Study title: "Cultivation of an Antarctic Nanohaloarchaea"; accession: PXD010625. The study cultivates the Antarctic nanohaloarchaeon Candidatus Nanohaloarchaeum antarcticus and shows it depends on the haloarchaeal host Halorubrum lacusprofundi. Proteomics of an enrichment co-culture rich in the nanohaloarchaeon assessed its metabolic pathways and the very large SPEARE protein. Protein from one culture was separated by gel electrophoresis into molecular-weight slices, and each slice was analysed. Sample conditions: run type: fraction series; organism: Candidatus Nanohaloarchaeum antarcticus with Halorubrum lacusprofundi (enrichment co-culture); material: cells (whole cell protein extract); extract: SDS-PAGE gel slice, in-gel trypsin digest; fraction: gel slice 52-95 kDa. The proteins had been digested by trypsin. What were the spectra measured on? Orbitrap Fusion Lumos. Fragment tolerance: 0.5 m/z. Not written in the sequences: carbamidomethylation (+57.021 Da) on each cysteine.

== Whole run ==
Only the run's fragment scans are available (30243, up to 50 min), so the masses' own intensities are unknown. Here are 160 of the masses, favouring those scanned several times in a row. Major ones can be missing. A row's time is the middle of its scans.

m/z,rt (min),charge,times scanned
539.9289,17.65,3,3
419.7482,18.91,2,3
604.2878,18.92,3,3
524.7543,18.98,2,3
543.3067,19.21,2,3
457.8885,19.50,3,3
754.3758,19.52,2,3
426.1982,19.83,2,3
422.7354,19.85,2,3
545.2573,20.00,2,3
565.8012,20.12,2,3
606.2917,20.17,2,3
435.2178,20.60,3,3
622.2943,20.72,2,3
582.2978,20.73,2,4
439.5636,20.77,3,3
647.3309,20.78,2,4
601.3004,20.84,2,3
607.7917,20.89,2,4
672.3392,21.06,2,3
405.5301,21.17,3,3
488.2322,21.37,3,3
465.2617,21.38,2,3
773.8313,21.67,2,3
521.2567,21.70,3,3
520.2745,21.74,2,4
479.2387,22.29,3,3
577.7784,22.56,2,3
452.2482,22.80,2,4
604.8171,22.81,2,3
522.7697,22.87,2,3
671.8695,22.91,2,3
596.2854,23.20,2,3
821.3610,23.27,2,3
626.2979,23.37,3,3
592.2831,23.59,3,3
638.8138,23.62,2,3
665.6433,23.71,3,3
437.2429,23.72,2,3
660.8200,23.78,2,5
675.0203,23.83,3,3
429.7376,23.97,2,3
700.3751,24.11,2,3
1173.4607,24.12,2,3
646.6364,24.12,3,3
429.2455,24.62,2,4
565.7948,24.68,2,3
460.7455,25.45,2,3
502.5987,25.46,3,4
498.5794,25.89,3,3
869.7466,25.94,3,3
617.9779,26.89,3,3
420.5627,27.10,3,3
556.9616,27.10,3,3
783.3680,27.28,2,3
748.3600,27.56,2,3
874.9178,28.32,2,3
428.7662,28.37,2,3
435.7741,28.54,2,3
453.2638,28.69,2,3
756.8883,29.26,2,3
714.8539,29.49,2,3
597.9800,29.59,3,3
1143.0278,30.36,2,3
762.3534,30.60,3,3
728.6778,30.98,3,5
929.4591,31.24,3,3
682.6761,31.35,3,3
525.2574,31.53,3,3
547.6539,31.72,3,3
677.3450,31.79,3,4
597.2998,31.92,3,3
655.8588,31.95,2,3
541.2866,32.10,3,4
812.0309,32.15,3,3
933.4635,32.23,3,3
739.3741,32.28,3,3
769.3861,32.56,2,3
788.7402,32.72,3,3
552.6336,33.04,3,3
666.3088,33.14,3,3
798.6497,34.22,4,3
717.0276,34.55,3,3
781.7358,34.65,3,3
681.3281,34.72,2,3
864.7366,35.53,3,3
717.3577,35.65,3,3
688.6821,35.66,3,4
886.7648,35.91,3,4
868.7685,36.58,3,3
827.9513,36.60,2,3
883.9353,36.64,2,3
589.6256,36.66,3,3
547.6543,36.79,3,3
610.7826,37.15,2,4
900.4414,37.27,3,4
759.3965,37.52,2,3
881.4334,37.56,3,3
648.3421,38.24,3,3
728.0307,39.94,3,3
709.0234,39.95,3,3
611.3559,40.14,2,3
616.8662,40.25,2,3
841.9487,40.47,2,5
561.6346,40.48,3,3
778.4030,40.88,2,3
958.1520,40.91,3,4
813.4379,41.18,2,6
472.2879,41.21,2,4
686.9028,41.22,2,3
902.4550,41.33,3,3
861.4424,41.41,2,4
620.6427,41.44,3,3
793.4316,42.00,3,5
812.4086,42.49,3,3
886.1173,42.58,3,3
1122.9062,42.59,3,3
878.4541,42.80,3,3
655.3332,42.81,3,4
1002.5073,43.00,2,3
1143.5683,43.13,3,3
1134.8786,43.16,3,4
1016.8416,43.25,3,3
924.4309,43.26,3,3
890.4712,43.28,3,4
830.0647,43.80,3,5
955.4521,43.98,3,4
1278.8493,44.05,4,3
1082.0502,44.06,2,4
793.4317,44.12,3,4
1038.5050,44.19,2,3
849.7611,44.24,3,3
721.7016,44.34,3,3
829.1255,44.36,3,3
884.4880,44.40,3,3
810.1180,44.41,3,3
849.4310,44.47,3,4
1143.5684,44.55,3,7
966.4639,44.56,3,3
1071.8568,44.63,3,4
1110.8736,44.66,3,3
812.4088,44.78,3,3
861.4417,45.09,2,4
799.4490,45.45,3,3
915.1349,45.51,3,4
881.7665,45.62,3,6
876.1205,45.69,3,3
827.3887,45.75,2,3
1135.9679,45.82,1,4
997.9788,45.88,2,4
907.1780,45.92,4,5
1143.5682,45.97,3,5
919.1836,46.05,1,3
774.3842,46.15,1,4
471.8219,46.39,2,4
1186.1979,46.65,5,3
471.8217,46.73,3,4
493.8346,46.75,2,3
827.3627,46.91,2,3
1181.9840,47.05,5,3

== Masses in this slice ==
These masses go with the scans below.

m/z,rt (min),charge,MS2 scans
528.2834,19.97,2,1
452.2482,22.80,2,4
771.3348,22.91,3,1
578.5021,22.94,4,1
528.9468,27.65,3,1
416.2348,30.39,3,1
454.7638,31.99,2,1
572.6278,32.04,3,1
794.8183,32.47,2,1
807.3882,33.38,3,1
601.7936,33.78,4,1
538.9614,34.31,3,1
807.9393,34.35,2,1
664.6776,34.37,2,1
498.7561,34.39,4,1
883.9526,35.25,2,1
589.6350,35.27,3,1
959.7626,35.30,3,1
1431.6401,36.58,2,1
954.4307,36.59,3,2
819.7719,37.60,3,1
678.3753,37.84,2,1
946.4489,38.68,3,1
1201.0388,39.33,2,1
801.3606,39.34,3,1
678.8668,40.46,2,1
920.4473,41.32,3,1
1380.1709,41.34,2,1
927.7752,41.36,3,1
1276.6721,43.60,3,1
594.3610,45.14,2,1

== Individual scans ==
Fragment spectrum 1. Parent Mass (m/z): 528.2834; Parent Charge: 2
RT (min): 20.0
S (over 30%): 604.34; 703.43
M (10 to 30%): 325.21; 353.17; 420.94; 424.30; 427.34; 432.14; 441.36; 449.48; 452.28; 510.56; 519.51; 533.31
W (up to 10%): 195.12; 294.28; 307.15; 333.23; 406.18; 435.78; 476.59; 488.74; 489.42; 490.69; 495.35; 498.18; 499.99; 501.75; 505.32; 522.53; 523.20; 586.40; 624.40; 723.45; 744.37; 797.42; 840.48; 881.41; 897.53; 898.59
Explained peaks: {"325.21": "a4", "333.23": "y3", "353.17": "b4", "420.94": "y8 2+", "432.14": "y4", "441.36": "b10 2+", "449.48": "y9 2+", "452.28": "b5", "495.35": "a6", "499.99": "y10 2+", "505.32": "b6-H2O", "519.51": "precursor-H2O 2+", "523.20": "b6", "533.31": "y5", "586.40": "y6-H2O", "604.34": "y6", "624.40": "b7", "703.43": "y7", "723.45": "b8", "840.48": "y8", "881.41": "b10", "897.53": "y9", "898.59": "y9 M+1"}
Possible identities:
1. GTGHVATVTGR (near certain)

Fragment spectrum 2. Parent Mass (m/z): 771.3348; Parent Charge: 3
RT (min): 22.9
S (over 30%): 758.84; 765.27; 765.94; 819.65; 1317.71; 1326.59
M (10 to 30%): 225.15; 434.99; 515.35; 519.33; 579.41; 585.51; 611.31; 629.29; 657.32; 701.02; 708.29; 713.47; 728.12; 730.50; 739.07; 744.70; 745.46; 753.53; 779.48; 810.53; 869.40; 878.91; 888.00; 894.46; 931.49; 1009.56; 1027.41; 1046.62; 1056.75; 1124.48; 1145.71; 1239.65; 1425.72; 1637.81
Explained peaks: {"434.99": "b12 3+ or b8-H2O 2+", "519.33": "b5-H2O", "579.41": "y4", "585.51": "b11-H2O 2+", "611.31": "y10-H2O 2+", "657.32": "b6-NH3", "708.29": "y5", "713.47": "y12 2+", "753.53": "b7-H2O", "765.27": "precursor-H2O 3+", "779.48": "y6", "810.53": "y14-H2O 2+", "819.65": "y14 2+", "869.40": "b8-NH3", "878.91": "y15-H2O 2+", "888.00": "y15 2+", "894.46": "y7", "931.49": "b17 2+", "1009.56": "y8", "1056.75": "y18 2+", "1124.48": "y9", "1239.65": "y10", "1326.59": "y11", "1425.72": "y12", "1637.81": "y14"}
Possible identities:
1. QAAEHHPDVSDDDDAEERFK picked at isotope +1 (near certain)

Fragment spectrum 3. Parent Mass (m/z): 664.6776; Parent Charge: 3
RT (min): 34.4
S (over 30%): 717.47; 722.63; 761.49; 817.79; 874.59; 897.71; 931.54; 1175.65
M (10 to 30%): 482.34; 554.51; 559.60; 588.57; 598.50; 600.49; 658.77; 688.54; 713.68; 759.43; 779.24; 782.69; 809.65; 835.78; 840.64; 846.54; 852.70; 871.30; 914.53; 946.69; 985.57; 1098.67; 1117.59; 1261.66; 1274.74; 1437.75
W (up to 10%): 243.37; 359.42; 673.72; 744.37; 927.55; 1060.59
Explained peaks: {"359.42": "y5 2+", "554.51": "y4", "559.60": "y8 2+", "588.57": "b9 2+", "598.50": "b5", "658.77": "precursor-H2O 3+", "688.54": "y10-H2O 2+", "717.47": "y5", "744.37": "b6-NH3", "761.49": "b6", "852.70": "b13 2+", "874.59": "b7", "914.53": "y7-NH3", "931.54": "y7", "1060.59": "b8", "1117.59": "y8", "1175.65": "b9", "1274.74": "b10", "1437.75": "b11"}
Possible identities:
1. IQRAEYLWDVYHELR picked at isotope +1 (near certain)

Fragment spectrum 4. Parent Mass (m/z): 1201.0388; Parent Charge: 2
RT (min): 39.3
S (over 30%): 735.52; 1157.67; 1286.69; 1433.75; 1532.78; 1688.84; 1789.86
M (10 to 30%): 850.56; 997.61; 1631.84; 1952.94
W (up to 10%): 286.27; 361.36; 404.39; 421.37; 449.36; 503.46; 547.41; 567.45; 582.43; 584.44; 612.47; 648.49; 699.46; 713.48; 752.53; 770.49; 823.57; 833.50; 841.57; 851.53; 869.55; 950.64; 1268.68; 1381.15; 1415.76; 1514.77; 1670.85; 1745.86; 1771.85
Explained peaks: {"286.27": "b3", "361.36": "y3", "421.37": "a4", "449.36": "b4", "547.41": "y5", "584.44": "a5", "612.47": "b5", "648.49": "y6", "713.48": "b6", "735.52": "y7", "752.53": "b7-H2O", "770.49": "b7", "833.50": "y8-NH3", "841.57": "a8", "850.56": "y8", "869.55": "b8", "950.64": "b9-H2O", "997.61": "y9", "1157.67": "y10", "1268.68": "y11-H2O", "1286.69": "y11", "1415.76": "y12-H2O", "1433.75": "y12", "1514.77": "y13-H2O", "1532.78": "y13", "1631.84": "y14", "1670.85": "y15-H2O", "1688.84": "y15", "1771.85": "y16-H2O", "1789.86": "y16", "1952.94": "y17"}
Possible identities:
1. GLDYYTGVVFECFDSTGEVSR (near certain)

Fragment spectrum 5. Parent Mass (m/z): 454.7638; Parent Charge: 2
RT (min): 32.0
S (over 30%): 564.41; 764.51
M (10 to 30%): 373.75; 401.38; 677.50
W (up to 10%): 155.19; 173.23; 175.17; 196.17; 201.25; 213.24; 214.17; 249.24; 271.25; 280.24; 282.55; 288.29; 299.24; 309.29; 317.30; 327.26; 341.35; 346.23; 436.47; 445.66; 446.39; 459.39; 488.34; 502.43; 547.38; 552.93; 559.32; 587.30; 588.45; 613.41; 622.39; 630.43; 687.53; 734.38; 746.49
Explained peaks: {"175.17": "y1", "214.17": "b3-H2O", "271.25": "y2-NH3", "288.29": "y2", "327.26": "b4-H2O", "373.75": "y6-H2O 2+", "401.38": "y3", "547.38": "y4-NH3", "564.41": "y4", "677.50": "y5", "734.38": "b7", "746.49": "y6-H2O", "764.51": "y6"}
Possible identities:
1. GSSLYLLR (near certain)

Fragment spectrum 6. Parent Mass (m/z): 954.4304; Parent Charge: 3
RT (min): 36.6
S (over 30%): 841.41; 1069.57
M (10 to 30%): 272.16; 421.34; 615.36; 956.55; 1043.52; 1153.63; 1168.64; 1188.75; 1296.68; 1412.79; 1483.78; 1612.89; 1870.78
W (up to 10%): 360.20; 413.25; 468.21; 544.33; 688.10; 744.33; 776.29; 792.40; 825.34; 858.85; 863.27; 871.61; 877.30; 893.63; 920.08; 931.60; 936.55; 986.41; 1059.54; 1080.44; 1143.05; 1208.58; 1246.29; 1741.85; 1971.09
Explained peaks: {"272.16": "b3", "413.25": "y3", "421.34": "y7 2+", "468.21": "b5-H2O", "544.33": "y4", "615.36": "y5", "744.33": "y6", "841.41": "y7", "871.61": "y15 2+", "956.55": "y8", "986.41": "y17 2+", "1059.54": "b20 2+", "1069.57": "y9", "1168.64": "y10", "1188.75": "y21 2+", "1246.29": "y22 2+", "1412.79": "y12", "1483.78": "y13", "1612.89": "y14", "1741.85": "y15", "1870.78": "y16"}
Possible identities:
1. EAAVDAGYLTEEEADEVLDPEAMTHR (near certain)

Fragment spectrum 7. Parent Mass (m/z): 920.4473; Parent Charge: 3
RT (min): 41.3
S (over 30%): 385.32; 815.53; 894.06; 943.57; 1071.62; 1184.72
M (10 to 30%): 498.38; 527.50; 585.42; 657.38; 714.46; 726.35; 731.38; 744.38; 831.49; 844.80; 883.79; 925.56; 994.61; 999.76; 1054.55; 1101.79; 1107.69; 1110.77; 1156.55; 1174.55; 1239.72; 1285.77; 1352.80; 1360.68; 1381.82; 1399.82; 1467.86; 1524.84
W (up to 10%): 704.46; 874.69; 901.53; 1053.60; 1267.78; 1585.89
Explained peaks: {"385.32": "y3", "498.38": "y4", "585.42": "y5", "657.38": "b6", "714.46": "y6", "726.35": "b7-H2O", "744.38": "b7", "815.53": "y7", "844.80": "b15 2+", "925.56": "y8-H2O", "943.57": "y8", "999.76": "y17-H2O 2+", "1053.60": "y9-H2O", "1054.55": "y9-NH3", "1071.62": "y9", "1156.55": "b11-H2O", "1174.55": "b11", "1184.72": "y10", "1267.78": "y11-H2O", "1285.77": "y11", "1360.68": "b12", "1381.82": "y12-H2O", "1399.82": "y12", "1585.89": "y13"}
Possible identities:
1. DLGDQQSPFDAWNTLQQTESLPLR (near certain)

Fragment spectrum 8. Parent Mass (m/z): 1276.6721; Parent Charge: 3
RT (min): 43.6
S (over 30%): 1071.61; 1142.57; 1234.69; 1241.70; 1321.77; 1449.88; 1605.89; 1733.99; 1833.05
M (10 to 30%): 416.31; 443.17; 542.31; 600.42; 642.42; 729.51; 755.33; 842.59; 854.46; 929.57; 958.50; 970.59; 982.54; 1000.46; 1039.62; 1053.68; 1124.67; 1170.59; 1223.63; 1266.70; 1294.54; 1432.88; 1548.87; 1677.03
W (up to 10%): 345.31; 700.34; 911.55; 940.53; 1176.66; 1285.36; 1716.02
Explained peaks: {"345.31": "y3", "416.31": "y4", "443.17": "b6", "542.31": "b7", "600.42": "y6", "729.51": "y7", "842.59": "y8", "940.53": "b11-H2O", "958.50": "b11", "970.59": "y9", "1053.68": "y10-H2O", "1071.61": "b12 or y10", "1124.67": "b13-H2O", "1142.57": "b13", "1223.63": "b14-H2O", "1234.69": "y11", "1241.70": "b14", "1285.36": "y26-H2O 2+", "1294.54": "y26 2+", "1321.77": "y12", "1432.88": "y13-NH3", "1449.88": "y13", "1548.87": "y14", "1605.89": "y15", "1677.03": "y16", "1716.02": "y17-H2O", "1733.99": "y17", "1833.05": "y18"}
Possible identities:
1. TGAAAAVATDELAVPDATSLGIVGAGVQSYTQLEAIAAVR (near certain)

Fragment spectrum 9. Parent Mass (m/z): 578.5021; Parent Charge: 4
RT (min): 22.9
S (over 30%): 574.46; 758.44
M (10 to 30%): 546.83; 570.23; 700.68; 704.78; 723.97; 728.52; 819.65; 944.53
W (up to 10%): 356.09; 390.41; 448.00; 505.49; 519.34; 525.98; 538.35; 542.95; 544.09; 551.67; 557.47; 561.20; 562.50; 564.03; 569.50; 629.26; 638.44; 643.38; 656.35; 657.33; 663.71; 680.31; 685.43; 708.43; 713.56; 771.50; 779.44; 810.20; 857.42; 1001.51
Explained peaks: {"546.83": "y14 3+", "656.35": "b6-H2O", "663.71": "y11 2+", "700.68": "b13-H2O 2+ or b13-NH3 2+", "708.43": "y5", "713.56": "y12 2+", "728.52": "y19 3+", "771.50": "b7", "779.44": "y6", "819.65": "y14 2+"}
Possible identities:
1. QAAEHHPDVSDDDDAEERFK (near certain)

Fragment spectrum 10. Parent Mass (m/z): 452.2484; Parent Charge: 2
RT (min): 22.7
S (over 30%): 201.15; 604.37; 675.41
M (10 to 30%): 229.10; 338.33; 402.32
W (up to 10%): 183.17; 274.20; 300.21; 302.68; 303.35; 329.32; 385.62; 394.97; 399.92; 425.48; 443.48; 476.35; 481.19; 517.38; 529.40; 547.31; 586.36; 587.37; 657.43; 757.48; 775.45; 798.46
Explained peaks: {"201.15": "a2", "229.10": "b2", "300.21": "b3", "302.68": "y5 2+", "329.32": "y6-H2O 2+", "338.33": "y6 2+", "394.97": "y7 2+", "402.32": "y3", "443.48": "precursor-H2O 2+", "517.38": "y4", "586.36": "y5-H2O", "604.37": "y5", "657.43": "y6-H2O", "675.41": "y6", "757.48": "b7"}
Possible identities:
1. DLASDVRK (near certain)

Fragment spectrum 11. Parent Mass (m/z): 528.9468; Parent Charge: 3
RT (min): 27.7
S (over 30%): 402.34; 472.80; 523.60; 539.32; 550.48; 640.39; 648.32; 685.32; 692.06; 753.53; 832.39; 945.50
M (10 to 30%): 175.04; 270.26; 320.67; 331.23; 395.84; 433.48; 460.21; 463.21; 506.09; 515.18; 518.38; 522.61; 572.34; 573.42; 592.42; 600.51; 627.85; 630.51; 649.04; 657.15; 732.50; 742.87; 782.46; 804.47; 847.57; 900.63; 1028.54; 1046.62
Explained peaks: nothing assigned
Possible identities: no confident match

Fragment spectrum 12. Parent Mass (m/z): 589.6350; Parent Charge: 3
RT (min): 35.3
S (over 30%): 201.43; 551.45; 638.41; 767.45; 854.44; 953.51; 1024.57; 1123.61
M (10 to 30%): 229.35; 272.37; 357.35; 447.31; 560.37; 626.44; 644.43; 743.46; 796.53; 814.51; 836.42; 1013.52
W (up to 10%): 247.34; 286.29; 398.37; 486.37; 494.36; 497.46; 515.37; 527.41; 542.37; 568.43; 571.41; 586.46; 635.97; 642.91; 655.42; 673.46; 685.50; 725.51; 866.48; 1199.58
Explained peaks: {"286.29": "b3", "357.35": "b4", "494.36": "y4", "527.41": "b6-H2O", "551.45": "y5", "626.44": "b7-H2O", "638.41": "y6", "644.43": "b7", "725.51": "b8-H2O", "743.46": "b8", "767.45": "y7", "796.53": "b9-H2O", "814.51": "b9", "836.42": "y8-H2O", "854.44": "y8", "953.51": "y9", "1024.57": "y10", "1123.61": "y11"}
Possible identities:
1. DIGASTVVAVSESGFTAR (near certain)

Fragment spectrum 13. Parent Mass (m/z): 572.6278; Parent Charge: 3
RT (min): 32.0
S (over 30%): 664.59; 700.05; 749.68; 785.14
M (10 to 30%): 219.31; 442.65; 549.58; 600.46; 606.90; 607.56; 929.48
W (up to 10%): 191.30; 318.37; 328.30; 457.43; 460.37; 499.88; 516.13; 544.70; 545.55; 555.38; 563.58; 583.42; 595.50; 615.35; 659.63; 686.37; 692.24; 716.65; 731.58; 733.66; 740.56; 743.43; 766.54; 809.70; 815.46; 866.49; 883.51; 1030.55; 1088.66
Explained peaks: {"191.30": "a2", "219.31": "b2", "318.37": "b3", "442.65": "y8 2+", "549.58": "y10 2+", "600.46": "y5", "606.90": "y11 2+", "607.56": "b12 2+", "664.59": "y12 2+", "700.05": "y13 2+", "749.68": "y14 2+", "766.54": "y7-H2O", "785.14": "y15 2+", "866.49": "y8-NH3", "883.51": "y8"}
Possible identities:
1. FAVADDVDVAIPGRDR (near certain)

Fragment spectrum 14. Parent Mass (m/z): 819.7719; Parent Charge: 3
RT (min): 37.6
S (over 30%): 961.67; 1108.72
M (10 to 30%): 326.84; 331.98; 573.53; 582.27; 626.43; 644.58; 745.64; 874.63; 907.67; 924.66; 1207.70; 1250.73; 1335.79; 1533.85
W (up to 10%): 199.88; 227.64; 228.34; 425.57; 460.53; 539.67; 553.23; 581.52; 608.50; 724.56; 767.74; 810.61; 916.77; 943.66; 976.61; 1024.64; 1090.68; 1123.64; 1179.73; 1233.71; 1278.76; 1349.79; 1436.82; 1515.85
Explained peaks: {"425.57": "b4", "460.53": "y4", "539.67": "b5", "573.53": "y5", "581.52": "b12-H2O 2+", "608.50": "b6-H2O", "644.58": "y6", "745.64": "y7", "767.74": "y15 2+", "810.61": "b8", "874.63": "y8", "916.77": "y18 2+", "924.66": "b9", "961.67": "y9", "1090.68": "y10-H2O", "1108.72": "y10", "1179.73": "b12", "1207.70": "y11", "1233.71": "b13-NH3", "1250.73": "b13", "1278.76": "y12", "1335.79": "y13", "1349.79": "b14", "1436.82": "y14", "1515.85": "y15-H2O", "1533.85": "y15"}
Possible identities:
1. LLVVNSPSNPTGAVFSETALEGVR (near certain)

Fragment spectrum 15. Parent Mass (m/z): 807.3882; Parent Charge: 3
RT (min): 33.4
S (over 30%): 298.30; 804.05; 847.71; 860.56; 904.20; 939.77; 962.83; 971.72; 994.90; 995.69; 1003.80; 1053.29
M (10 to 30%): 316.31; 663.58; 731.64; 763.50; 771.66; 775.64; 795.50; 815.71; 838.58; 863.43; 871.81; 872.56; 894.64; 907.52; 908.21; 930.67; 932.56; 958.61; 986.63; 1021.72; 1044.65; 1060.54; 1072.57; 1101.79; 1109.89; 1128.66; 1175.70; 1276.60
Explained peaks: {"298.30": "b3-H2O", "316.31": "b3", "775.64": "y12 2+", "795.50": "y6", "804.05": "y13 2+", "838.58": "y14-H2O 2+", "847.71": "y14 2+", "904.20": "y15 2+", "930.67": "y16-H2O 2+ or a10", "932.56": "y7", "939.77": "y16 2+", "958.61": "b10", "1003.80": "y17 2+", "1053.29": "y18 2+", "1060.54": "y8", "1109.89": "y19 2+", "1175.70": "y9", "1276.60": "y10"}
Possible identities:
1. TTLVQALSGSWTDQHSEEM[+15.9949]KR (near certain)

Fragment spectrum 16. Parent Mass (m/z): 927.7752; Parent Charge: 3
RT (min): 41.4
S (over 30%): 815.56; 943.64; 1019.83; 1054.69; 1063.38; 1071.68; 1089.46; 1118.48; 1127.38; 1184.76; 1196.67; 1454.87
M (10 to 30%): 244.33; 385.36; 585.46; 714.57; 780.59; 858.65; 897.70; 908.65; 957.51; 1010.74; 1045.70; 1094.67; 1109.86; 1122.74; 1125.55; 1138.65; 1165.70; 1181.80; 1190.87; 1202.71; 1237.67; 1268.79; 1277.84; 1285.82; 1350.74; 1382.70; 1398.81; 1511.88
Against scan 7, this peptide measures about 21.98 Da heavier. Shared peaks include scan 7's y3, y5, y6, y7, y8, y9, y10 and y11. Moved by the same mass: that scan's b11 to 1196.67, b12 to 1382.70.
Explained peaks: {"385.36": "y3", "585.46": "y5", "714.57": "y6", "815.56": "y7", "897.70": "y15 2+", "943.64": "y8", "1010.74": "y17-H2O 2+", "1019.83": "y17 2+", "1063.38": "y18 2+", "1071.68": "y9", "1125.55": "b10", "1127.38": "y19 2+", "1184.76": "y10", "1196.67": "b11", "1268.79": "y11-NH3 or y22-NH3 2+", "1285.82": "y11", "1382.70": "b12"}
Possible identities:
1. DLGDQQSPFDAWNTLQQTESLPLR and a sodium ion in place of a proton (+21.982 Da), position not fixed by the fragments (very likely)

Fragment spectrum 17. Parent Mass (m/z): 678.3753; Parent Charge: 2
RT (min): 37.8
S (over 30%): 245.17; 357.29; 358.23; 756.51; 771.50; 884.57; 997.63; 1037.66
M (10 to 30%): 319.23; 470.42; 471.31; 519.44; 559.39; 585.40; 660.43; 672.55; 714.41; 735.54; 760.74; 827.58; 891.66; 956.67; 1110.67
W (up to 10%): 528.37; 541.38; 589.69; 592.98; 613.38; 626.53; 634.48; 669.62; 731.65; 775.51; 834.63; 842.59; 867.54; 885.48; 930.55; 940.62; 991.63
Explained peaks: {"245.17": "b2", "357.29": "y3", "358.23": "b3", "470.42": "y4", "471.31": "b4", "585.40": "y5", "613.38": "a6", "714.41": "y6", "771.50": "y7", "867.54": "y8-NH3 or b8-H2O", "884.57": "y8", "885.48": "b8", "997.63": "y9", "1110.67": "y10"}
Possible identities:
1. DEILLGEDLPLK picked at isotope +1 (very likely)

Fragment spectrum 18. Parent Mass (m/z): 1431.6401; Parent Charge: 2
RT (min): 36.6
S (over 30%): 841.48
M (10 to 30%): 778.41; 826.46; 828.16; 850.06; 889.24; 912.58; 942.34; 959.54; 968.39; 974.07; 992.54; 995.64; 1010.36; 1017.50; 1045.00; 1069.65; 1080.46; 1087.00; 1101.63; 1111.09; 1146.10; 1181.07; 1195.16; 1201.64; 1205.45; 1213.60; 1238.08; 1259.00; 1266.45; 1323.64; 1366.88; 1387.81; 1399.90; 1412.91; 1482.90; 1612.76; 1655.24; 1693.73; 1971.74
Explained peaks: {"841.48": "y7", "1069.65": "y9", "1366.88": "y25 2+", "1612.76": "y14", "1693.73": "b16"}
Possible identities:
1. EAAVDAGYLTEEEADEVLDPEAMTHR picked at isotope +1 (likely)

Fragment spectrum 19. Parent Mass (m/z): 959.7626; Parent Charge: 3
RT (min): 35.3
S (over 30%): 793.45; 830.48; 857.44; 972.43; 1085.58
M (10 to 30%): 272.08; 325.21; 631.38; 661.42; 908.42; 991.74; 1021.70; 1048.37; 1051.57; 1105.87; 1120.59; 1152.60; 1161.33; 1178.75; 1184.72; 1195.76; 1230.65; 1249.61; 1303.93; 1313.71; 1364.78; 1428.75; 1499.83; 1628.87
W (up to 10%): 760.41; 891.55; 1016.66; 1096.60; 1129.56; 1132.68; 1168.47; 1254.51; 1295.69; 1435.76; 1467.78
Relative to scan 6, the neutral mass is about 16.00 Da heavier. Recurring here: that scan's b3. Moved by the same mass: scan 6's y5 to 631.38, y6 to 760.41, y7 to 857.44, y8 to 972.43, y9 to 1085.58.
Explained peaks: {"272.08": "b3", "631.38": "y5", "760.41": "y6", "830.48": "y22-H2O 3+", "857.44": "y7", "972.43": "y8", "1085.58": "y9", "1120.59": "b11", "1132.68": "y19 2+", "1161.33": "y20 2+", "1184.72": "y10", "1249.61": "b12", "1254.51": "y22 2+", "1295.69": "y11-H2O", "1303.93": "y23 2+", "1313.71": "y11", "1428.75": "y12", "1499.83": "y13", "1628.87": "y14"}
Possible identities:
1. EAAVDAGYLTEEEADEVLDPEAM[+15.9949]THR (near certain)

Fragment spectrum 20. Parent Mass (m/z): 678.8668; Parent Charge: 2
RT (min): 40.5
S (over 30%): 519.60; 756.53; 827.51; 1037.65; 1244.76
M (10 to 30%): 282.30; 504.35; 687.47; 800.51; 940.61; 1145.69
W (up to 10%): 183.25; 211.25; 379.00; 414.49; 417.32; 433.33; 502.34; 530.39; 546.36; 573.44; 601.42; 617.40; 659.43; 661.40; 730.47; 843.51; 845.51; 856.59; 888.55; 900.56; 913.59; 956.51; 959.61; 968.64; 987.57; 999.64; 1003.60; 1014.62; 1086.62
Explained peaks: {"379.00": "y8 2+", "414.49": "y9 2+", "417.32": "b4", "433.33": "y5", "502.34": "a5", "519.60": "y11 2+", "530.39": "b5", "546.36": "y6", "573.44": "a6", "601.42": "b6", "659.43": "y7", "756.53": "y8", "827.51": "y9", "940.61": "y10", "1037.65": "y11"}
Possible identities:
1. N[+0.9840]GFPIAPLLGGGSR (very likely)

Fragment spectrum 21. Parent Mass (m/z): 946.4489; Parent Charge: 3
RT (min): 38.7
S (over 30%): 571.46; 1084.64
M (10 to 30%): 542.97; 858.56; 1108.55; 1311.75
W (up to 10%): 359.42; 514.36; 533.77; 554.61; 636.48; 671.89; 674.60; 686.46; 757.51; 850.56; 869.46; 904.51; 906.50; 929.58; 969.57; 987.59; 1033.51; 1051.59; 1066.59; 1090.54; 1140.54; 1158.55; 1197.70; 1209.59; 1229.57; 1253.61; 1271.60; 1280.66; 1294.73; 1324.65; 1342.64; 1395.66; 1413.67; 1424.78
Explained peaks: {"359.42": "y3", "542.97": "y10 2+", "571.46": "y5", "671.89": "b13 2+", "686.46": "y6", "757.51": "y7", "858.56": "y8", "904.51": "b9", "969.57": "y9-H2O", "987.59": "y9", "1033.51": "b10-H2O", "1051.59": "b10", "1066.59": "y10-H2O", "1084.64": "y10", "1090.54": "b11-H2O", "1108.55": "b11", "1197.70": "y11", "1253.61": "b12-H2O", "1271.60": "b12", "1294.73": "y12-NH3", "1311.75": "y12", "1324.65": "b13-H2O", "1342.64": "b13", "1395.66": "b14-H2O", "1413.67": "b14", "1424.78": "y13"}
Possible identities:
1. IATGMADDEFGYAALNLPETADPDAIR (near certain)

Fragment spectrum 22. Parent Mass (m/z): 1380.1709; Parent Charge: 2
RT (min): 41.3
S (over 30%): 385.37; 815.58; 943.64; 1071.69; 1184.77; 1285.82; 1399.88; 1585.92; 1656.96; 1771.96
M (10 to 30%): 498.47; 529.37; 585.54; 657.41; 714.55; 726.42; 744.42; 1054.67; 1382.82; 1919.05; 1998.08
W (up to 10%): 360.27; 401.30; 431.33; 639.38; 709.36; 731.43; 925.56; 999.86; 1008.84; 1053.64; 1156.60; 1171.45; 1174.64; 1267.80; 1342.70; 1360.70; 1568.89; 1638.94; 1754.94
The same neutral mass as scan 7, in a different charge state and at about the same time. Recurring here: scan 7's y6, y7, y8, y9, y10, y11, y12 and y13.
Explained peaks: {"385.37": "y3", "401.30": "b4", "498.47": "y4", "529.37": "b5", "585.54": "y5", "639.38": "b6-H2O", "657.41": "b6", "714.55": "y6", "726.42": "b7-H2O", "744.42": "b7", "815.58": "y7", "925.56": "y8-H2O", "943.64": "y8", "999.86": "y17-H2O 2+", "1008.84": "y17 2+", "1053.64": "y9-H2O", "1054.67": "y9-NH3", "1071.69": "y9", "1156.60": "b11-H2O", "1171.45": "y20-H2O 2+", "1174.64": "b11", "1184.77": "y10", "1267.80": "y11-H2O", "1285.82": "y11", "1342.70": "b12-H2O", "1360.70": "b12", "1382.82": "y12-NH3", "1399.88": "y12", "1568.89": "y13-NH3", "1585.92": "y13", "1638.94": "y14-H2O", "1656.96": "y14", "1754.94": "y15-NH3", "1771.96": "y15", "1919.05": "y16", "1998.08": "y17-H2O"}
Possible identities:
1. DLGDQQSPFDAWNTLQQTESLPLR (near certain)

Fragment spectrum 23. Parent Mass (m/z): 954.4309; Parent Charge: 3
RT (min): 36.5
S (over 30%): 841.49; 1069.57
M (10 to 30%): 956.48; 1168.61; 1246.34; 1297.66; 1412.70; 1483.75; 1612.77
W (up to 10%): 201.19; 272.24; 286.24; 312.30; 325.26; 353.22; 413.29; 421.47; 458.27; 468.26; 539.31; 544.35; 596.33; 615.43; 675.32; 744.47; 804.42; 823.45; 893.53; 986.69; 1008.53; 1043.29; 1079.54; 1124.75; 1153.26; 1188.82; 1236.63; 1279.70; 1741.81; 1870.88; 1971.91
The same precursor as scan 6 and at about the same time. The peaks in common include that scan's y12, y13, y14, y15, y16, y17 2+, y21 2+ and y22 2+.
Explained peaks: {"201.19": "b2", "272.24": "b3", "312.30": "y2", "353.22": "b4-H2O", "413.29": "y3", "421.47": "y7 2+", "458.27": "a5", "468.26": "b5-H2O", "539.31": "b6-H2O", "544.35": "y4", "596.33": "b7-H2O", "615.43": "y5", "744.47": "y6", "823.45": "y7-H2O", "841.49": "y7", "956.48": "y8", "986.69": "y17 2+", "1043.29": "y18 2+", "1069.57": "y9", "1124.75": "y19 2+", "1153.26": "y20 2+", "1168.61": "y10", "1188.82": "y21 2+", "1246.34": "y22 2+", "1279.70": "y11-H2O", "1297.66": "y11", "1412.70": "y12", "1483.75": "y13", "1612.77": "y14", "1741.81": "y15", "1870.88": "y16", "1971.91": "y17"}
Possible identities:
1. EAAVDAGYLTEEEADEVLDPEAMTHR (near certain)

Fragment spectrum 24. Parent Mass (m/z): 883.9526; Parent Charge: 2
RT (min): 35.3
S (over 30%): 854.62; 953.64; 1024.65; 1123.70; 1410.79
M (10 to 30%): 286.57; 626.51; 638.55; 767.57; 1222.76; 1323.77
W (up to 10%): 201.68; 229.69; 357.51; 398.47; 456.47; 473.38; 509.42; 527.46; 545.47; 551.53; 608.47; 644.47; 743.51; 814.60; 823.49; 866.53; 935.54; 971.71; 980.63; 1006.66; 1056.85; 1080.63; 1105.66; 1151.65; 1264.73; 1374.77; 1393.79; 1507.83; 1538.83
The same neutral mass as scan 12, in a different charge state and at about the same time. Shared peaks include scan 12's b9, y5, y6, y7, y8, y9, y10 and y11.
Explained peaks: {"286.57": "b3", "357.51": "b4", "527.46": "b6-H2O", "545.47": "b6", "551.53": "y5", "626.51": "b7-H2O", "638.55": "y6", "644.47": "b7", "743.51": "b8", "767.57": "y7", "814.60": "b9", "854.62": "y8", "935.54": "y9-H2O", "953.64": "y9", "1006.66": "y10-H2O", "1024.65": "y10", "1105.66": "y11-H2O", "1123.70": "y11", "1222.76": "y12", "1323.77": "y13", "1393.79": "y14-NH3", "1410.79": "y14", "1538.83": "y16"}
Possible identities:
1. DIGASTVVAVSESGFTAR (near certain)

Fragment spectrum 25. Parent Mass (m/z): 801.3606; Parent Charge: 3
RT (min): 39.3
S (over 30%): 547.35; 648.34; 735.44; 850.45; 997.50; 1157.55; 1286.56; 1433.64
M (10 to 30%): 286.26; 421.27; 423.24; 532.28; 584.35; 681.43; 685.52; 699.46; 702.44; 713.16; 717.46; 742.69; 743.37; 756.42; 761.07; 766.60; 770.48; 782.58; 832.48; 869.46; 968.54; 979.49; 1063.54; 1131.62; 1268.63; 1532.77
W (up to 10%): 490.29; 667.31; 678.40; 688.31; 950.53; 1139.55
Explained peaks: {"286.26": "b3", "421.27": "a4", "490.29": "y4", "547.35": "y5", "584.35": "a5", "648.34": "y6", "717.46": "y12 2+", "735.44": "y7", "770.48": "b7", "832.48": "y8-H2O", "850.45": "y8", "869.46": "b8", "950.53": "b9-H2O", "968.54": "b9", "979.49": "y9-H2O", "997.50": "y9", "1139.55": "y10-H2O", "1157.55": "y10", "1286.56": "y11", "1433.64": "y12", "1532.77": "y13"}
Possible identities:
1. GLDYYTGVVFECFDSTGEVSR picked at isotope +1 (near certain)

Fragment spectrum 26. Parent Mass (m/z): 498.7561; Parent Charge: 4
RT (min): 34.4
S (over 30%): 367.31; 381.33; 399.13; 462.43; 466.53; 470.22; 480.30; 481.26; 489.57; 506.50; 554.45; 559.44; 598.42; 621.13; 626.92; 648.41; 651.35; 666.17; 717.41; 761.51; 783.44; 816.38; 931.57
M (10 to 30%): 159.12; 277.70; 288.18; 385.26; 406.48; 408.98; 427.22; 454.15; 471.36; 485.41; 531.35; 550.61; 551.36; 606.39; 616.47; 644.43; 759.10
Explained peaks: {"159.12": "immonium W", "277.70": "y4 2+", "288.18": "y2", "381.33": "b6 2+ or b3-NH3", "408.98": "y6 2+", "466.53": "y7 2+", "554.45": "y4", "559.44": "y8 2+", "598.42": "b5", "626.92": "y14 3+", "717.41": "y5", "761.51": "b6", "816.38": "y6", "931.57": "y7"}
Possible identities:
1. IQRAEYLWDVYHELR picked at isotope +1 (toss-up)
2. IQR[+0.9840]AEYLWDVYHELR (long shot)

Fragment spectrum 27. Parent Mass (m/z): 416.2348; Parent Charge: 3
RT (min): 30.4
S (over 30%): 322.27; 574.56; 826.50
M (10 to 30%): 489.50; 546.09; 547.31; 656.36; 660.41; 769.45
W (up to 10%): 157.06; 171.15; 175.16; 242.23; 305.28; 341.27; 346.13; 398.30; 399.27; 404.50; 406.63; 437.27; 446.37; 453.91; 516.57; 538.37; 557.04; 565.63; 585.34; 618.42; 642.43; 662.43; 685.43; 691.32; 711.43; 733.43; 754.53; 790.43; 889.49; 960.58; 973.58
Explained peaks: {"175.16": "y1", "242.23": "a3", "305.28": "y2-NH3", "322.27": "y2", "341.27": "b4", "404.50": "y6 2+", "437.27": "y3", "453.91": "y7 2+", "489.50": "y8 2+", "546.09": "y9 2+", "574.56": "y10 2+", "691.32": "y5-NH3", "790.43": "y6-NH3", "889.49": "y7-NH3"}
Possible identities:
1. VGLAVVRDDFR (near certain)

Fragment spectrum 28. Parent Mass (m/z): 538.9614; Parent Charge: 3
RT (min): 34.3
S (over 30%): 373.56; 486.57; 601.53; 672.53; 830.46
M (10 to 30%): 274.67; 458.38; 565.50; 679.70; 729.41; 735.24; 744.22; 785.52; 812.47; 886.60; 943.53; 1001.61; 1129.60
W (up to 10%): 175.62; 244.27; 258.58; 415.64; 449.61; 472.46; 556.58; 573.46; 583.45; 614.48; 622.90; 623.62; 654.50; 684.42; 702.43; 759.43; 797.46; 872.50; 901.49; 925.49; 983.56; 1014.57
Explained peaks: {"373.56": "y3", "458.38": "a5", "472.46": "b9 2+", "486.57": "y4", "565.50": "b11 2+ or y10 2+", "583.45": "y5-H2O", "601.53": "y5", "614.48": "b6", "622.90": "y11 2+", "654.50": "y6-H2O", "672.53": "y6", "679.70": "y12 2+", "729.41": "b7", "735.24": "y13-H2O 2+", "744.22": "y13 2+", "785.52": "y7", "812.47": "b8-H2O", "830.46": "b8", "886.60": "y8", "925.49": "b9-H2O", "943.53": "b9", "983.56": "y9-H2O", "1001.61": "y9", "1014.57": "b10", "1129.60": "b11 or y10"}
Possible identities:
1. GAELDKDTLADLVVR (near certain)

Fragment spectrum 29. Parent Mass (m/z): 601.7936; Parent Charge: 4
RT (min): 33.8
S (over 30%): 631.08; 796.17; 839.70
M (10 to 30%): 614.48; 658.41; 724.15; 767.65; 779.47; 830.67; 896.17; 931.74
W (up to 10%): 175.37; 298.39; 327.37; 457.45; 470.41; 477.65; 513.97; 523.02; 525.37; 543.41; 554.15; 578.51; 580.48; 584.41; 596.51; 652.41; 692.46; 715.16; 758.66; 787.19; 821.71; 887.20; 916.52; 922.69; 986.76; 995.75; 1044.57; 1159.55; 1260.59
Relative to scan 15, this peptide measures about 16.00 Da lighter. Shifted by that mass: scan 15's y6 to 779.47, y7 to 916.52, y8 to 1044.57, y9 to 1159.55, y10 to 1260.59.
Explained peaks: {"298.39": "b3-H2O", "523.02": "y8 2+", "525.37": "b5-H2O", "543.41": "b5", "580.48": "y9 2+", "596.51": "b6-H2O", "614.48": "b6 or b12-H2O 2+", "631.08": "y10 2+", "692.46": "y5", "724.15": "y11 2+", "767.65": "y12 2+", "779.47": "y6", "787.19": "y13-H2O 2+", "796.17": "y13 2+", "830.67": "y14-H2O 2+", "839.70": "y14 2+", "887.20": "y15-H2O 2+", "896.17": "y15 2+", "916.52": "y7", "922.69": "y16-H2O 2+", "931.74": "y16 2+", "995.75": "y17 2+", "1044.57": "y8", "1159.55": "y9", "1260.59": "y10"}
Possible identities:
1. TTLVQALSGSWTDQHSEEMKR (near certain)

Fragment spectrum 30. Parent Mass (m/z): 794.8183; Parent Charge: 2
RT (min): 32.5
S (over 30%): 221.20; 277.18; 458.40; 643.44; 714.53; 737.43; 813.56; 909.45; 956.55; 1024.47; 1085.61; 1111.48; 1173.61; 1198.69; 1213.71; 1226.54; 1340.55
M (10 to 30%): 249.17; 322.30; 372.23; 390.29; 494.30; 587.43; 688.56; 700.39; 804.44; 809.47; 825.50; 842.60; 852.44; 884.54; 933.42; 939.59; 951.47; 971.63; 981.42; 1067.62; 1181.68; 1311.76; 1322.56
Explained peaks: {"221.20": "a2", "249.17": "b2", "322.30": "y2", "494.30": "y4", "737.43": "y6", "852.44": "y7", "909.45": "y8", "1024.47": "y9", "1111.48": "y10", "1226.54": "y11", "1322.56": "y12-H2O", "1340.55": "y12"}
Possible identities:
1. TFNDSDGDGWGDFR (near certain)

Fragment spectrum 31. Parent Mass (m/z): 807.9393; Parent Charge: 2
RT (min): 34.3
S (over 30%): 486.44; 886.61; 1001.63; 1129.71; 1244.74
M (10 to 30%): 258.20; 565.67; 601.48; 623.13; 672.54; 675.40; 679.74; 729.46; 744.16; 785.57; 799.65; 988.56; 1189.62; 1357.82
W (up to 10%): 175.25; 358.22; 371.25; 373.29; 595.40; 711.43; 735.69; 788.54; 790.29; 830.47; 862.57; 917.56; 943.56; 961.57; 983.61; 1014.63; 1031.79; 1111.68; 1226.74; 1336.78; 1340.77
Same neutral mass as scan 28, in a different charge state and at about the same time. Recurring here: scan 28's y5, y6, y7, y8, y9, y11 2+, y12 2+ and y13 2+.
Explained peaks: {"175.25": "y1", "258.20": "b3", "371.25": "b4", "373.29": "y3", "486.44": "y4", "565.67": "y10 2+ or b11 2+", "601.48": "y5", "623.13": "y11 2+", "672.54": "y6", "679.74": "y12 2+", "711.43": "b7-H2O", "729.46": "b7", "744.16": "y13 2+", "785.57": "y7", "830.47": "b8", "886.61": "y8", "943.56": "b9", "983.61": "y9-H2O", "1001.63": "y9", "1014.63": "b10", "1129.71": "y10", "1226.74": "y11-H2O", "1244.74": "y11", "1340.77": "y12-NH3", "1357.82": "y12"}
Possible identities:
1. GAELDKDTLADLVVR (near certain)

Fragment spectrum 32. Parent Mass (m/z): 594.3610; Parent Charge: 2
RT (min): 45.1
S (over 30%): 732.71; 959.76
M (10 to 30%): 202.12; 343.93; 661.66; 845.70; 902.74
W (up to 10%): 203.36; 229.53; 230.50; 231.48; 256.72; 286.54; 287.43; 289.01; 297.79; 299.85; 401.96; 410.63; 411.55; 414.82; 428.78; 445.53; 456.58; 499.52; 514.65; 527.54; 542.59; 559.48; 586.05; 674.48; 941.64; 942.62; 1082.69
Explained peaks: {"229.53": "b2", "456.58": "b5", "514.65": "y4", "527.54": "b6", "661.66": "y5", "732.71": "y6", "845.70": "y7", "902.74": "y8", "942.62": "y9-NH3", "959.76": "y9"}
Possible identities:
1. DLGGIAFLILR (near certain)

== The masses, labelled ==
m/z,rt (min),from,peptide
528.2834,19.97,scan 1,GTGHVATVTGR
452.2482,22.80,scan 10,DLASDVRK
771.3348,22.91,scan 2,QAAEHHPDVSDDDDAEERFK picked at isotope +1
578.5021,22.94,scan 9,QAAEHHPDVSDDDDAEERFK
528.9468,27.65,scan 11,not assigned
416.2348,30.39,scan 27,VGLAVVRDDFR
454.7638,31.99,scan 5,GSSLYLLR
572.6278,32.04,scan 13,FAVADDVDVAIPGRDR
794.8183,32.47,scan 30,TFNDSDGDGWGDFR
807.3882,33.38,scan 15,TTLVQALSGSWTDQHSEEM[+15.9949]KR
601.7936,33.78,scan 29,TTLVQALSGSWTDQHSEEMKR
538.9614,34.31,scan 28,GAELDKDTLADLVVR
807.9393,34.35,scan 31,GAELDKDTLADLVVR
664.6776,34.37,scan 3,IQRAEYLWDVYHELR picked at isotope +1
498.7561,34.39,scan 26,IQRAEYLWDVYHELR picked at isotope +1 (only a guess)
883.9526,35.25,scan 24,DIGASTVVAVSESGFTAR
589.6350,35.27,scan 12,DIGASTVVAVSESGFTAR
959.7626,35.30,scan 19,EAAVDAGYLTEEEADEVLDPEAM[+15.9949]THR
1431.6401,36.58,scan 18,EAAVDAGYLTEEEADEVLDPEAMTHR picked at isotope +1 (uncertain)
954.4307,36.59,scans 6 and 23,EAAVDAGYLTEEEADEVLDPEAMTHR
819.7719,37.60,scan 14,LLVVNSPSNPTGAVFSETALEGVR
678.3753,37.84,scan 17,DEILLGEDLPLK picked at isotope +1
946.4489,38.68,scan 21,IATGMADDEFGYAALNLPETADPDAIR
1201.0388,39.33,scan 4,GLDYYTGVVFECFDSTGEVSR
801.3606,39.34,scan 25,GLDYYTGVVFECFDSTGEVSR picked at isotope +1
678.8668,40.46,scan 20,N[+0.9840]GFPIAPLLGGGSR
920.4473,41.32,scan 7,DLGDQQSPFDAWNTLQQTESLPLR
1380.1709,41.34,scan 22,DLGDQQSPFDAWNTLQQTESLPLR
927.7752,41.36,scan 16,"DLGDQQSPFDAWNTLQQTESLPLR plus a sodium ion in place of a proton (+21.982 Da), site not determined"
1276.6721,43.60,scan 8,TGAAAAVATDELAVPDATSLGIVGAGVQSYTQLEAIAAVR
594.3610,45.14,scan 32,DLGGIAFLILR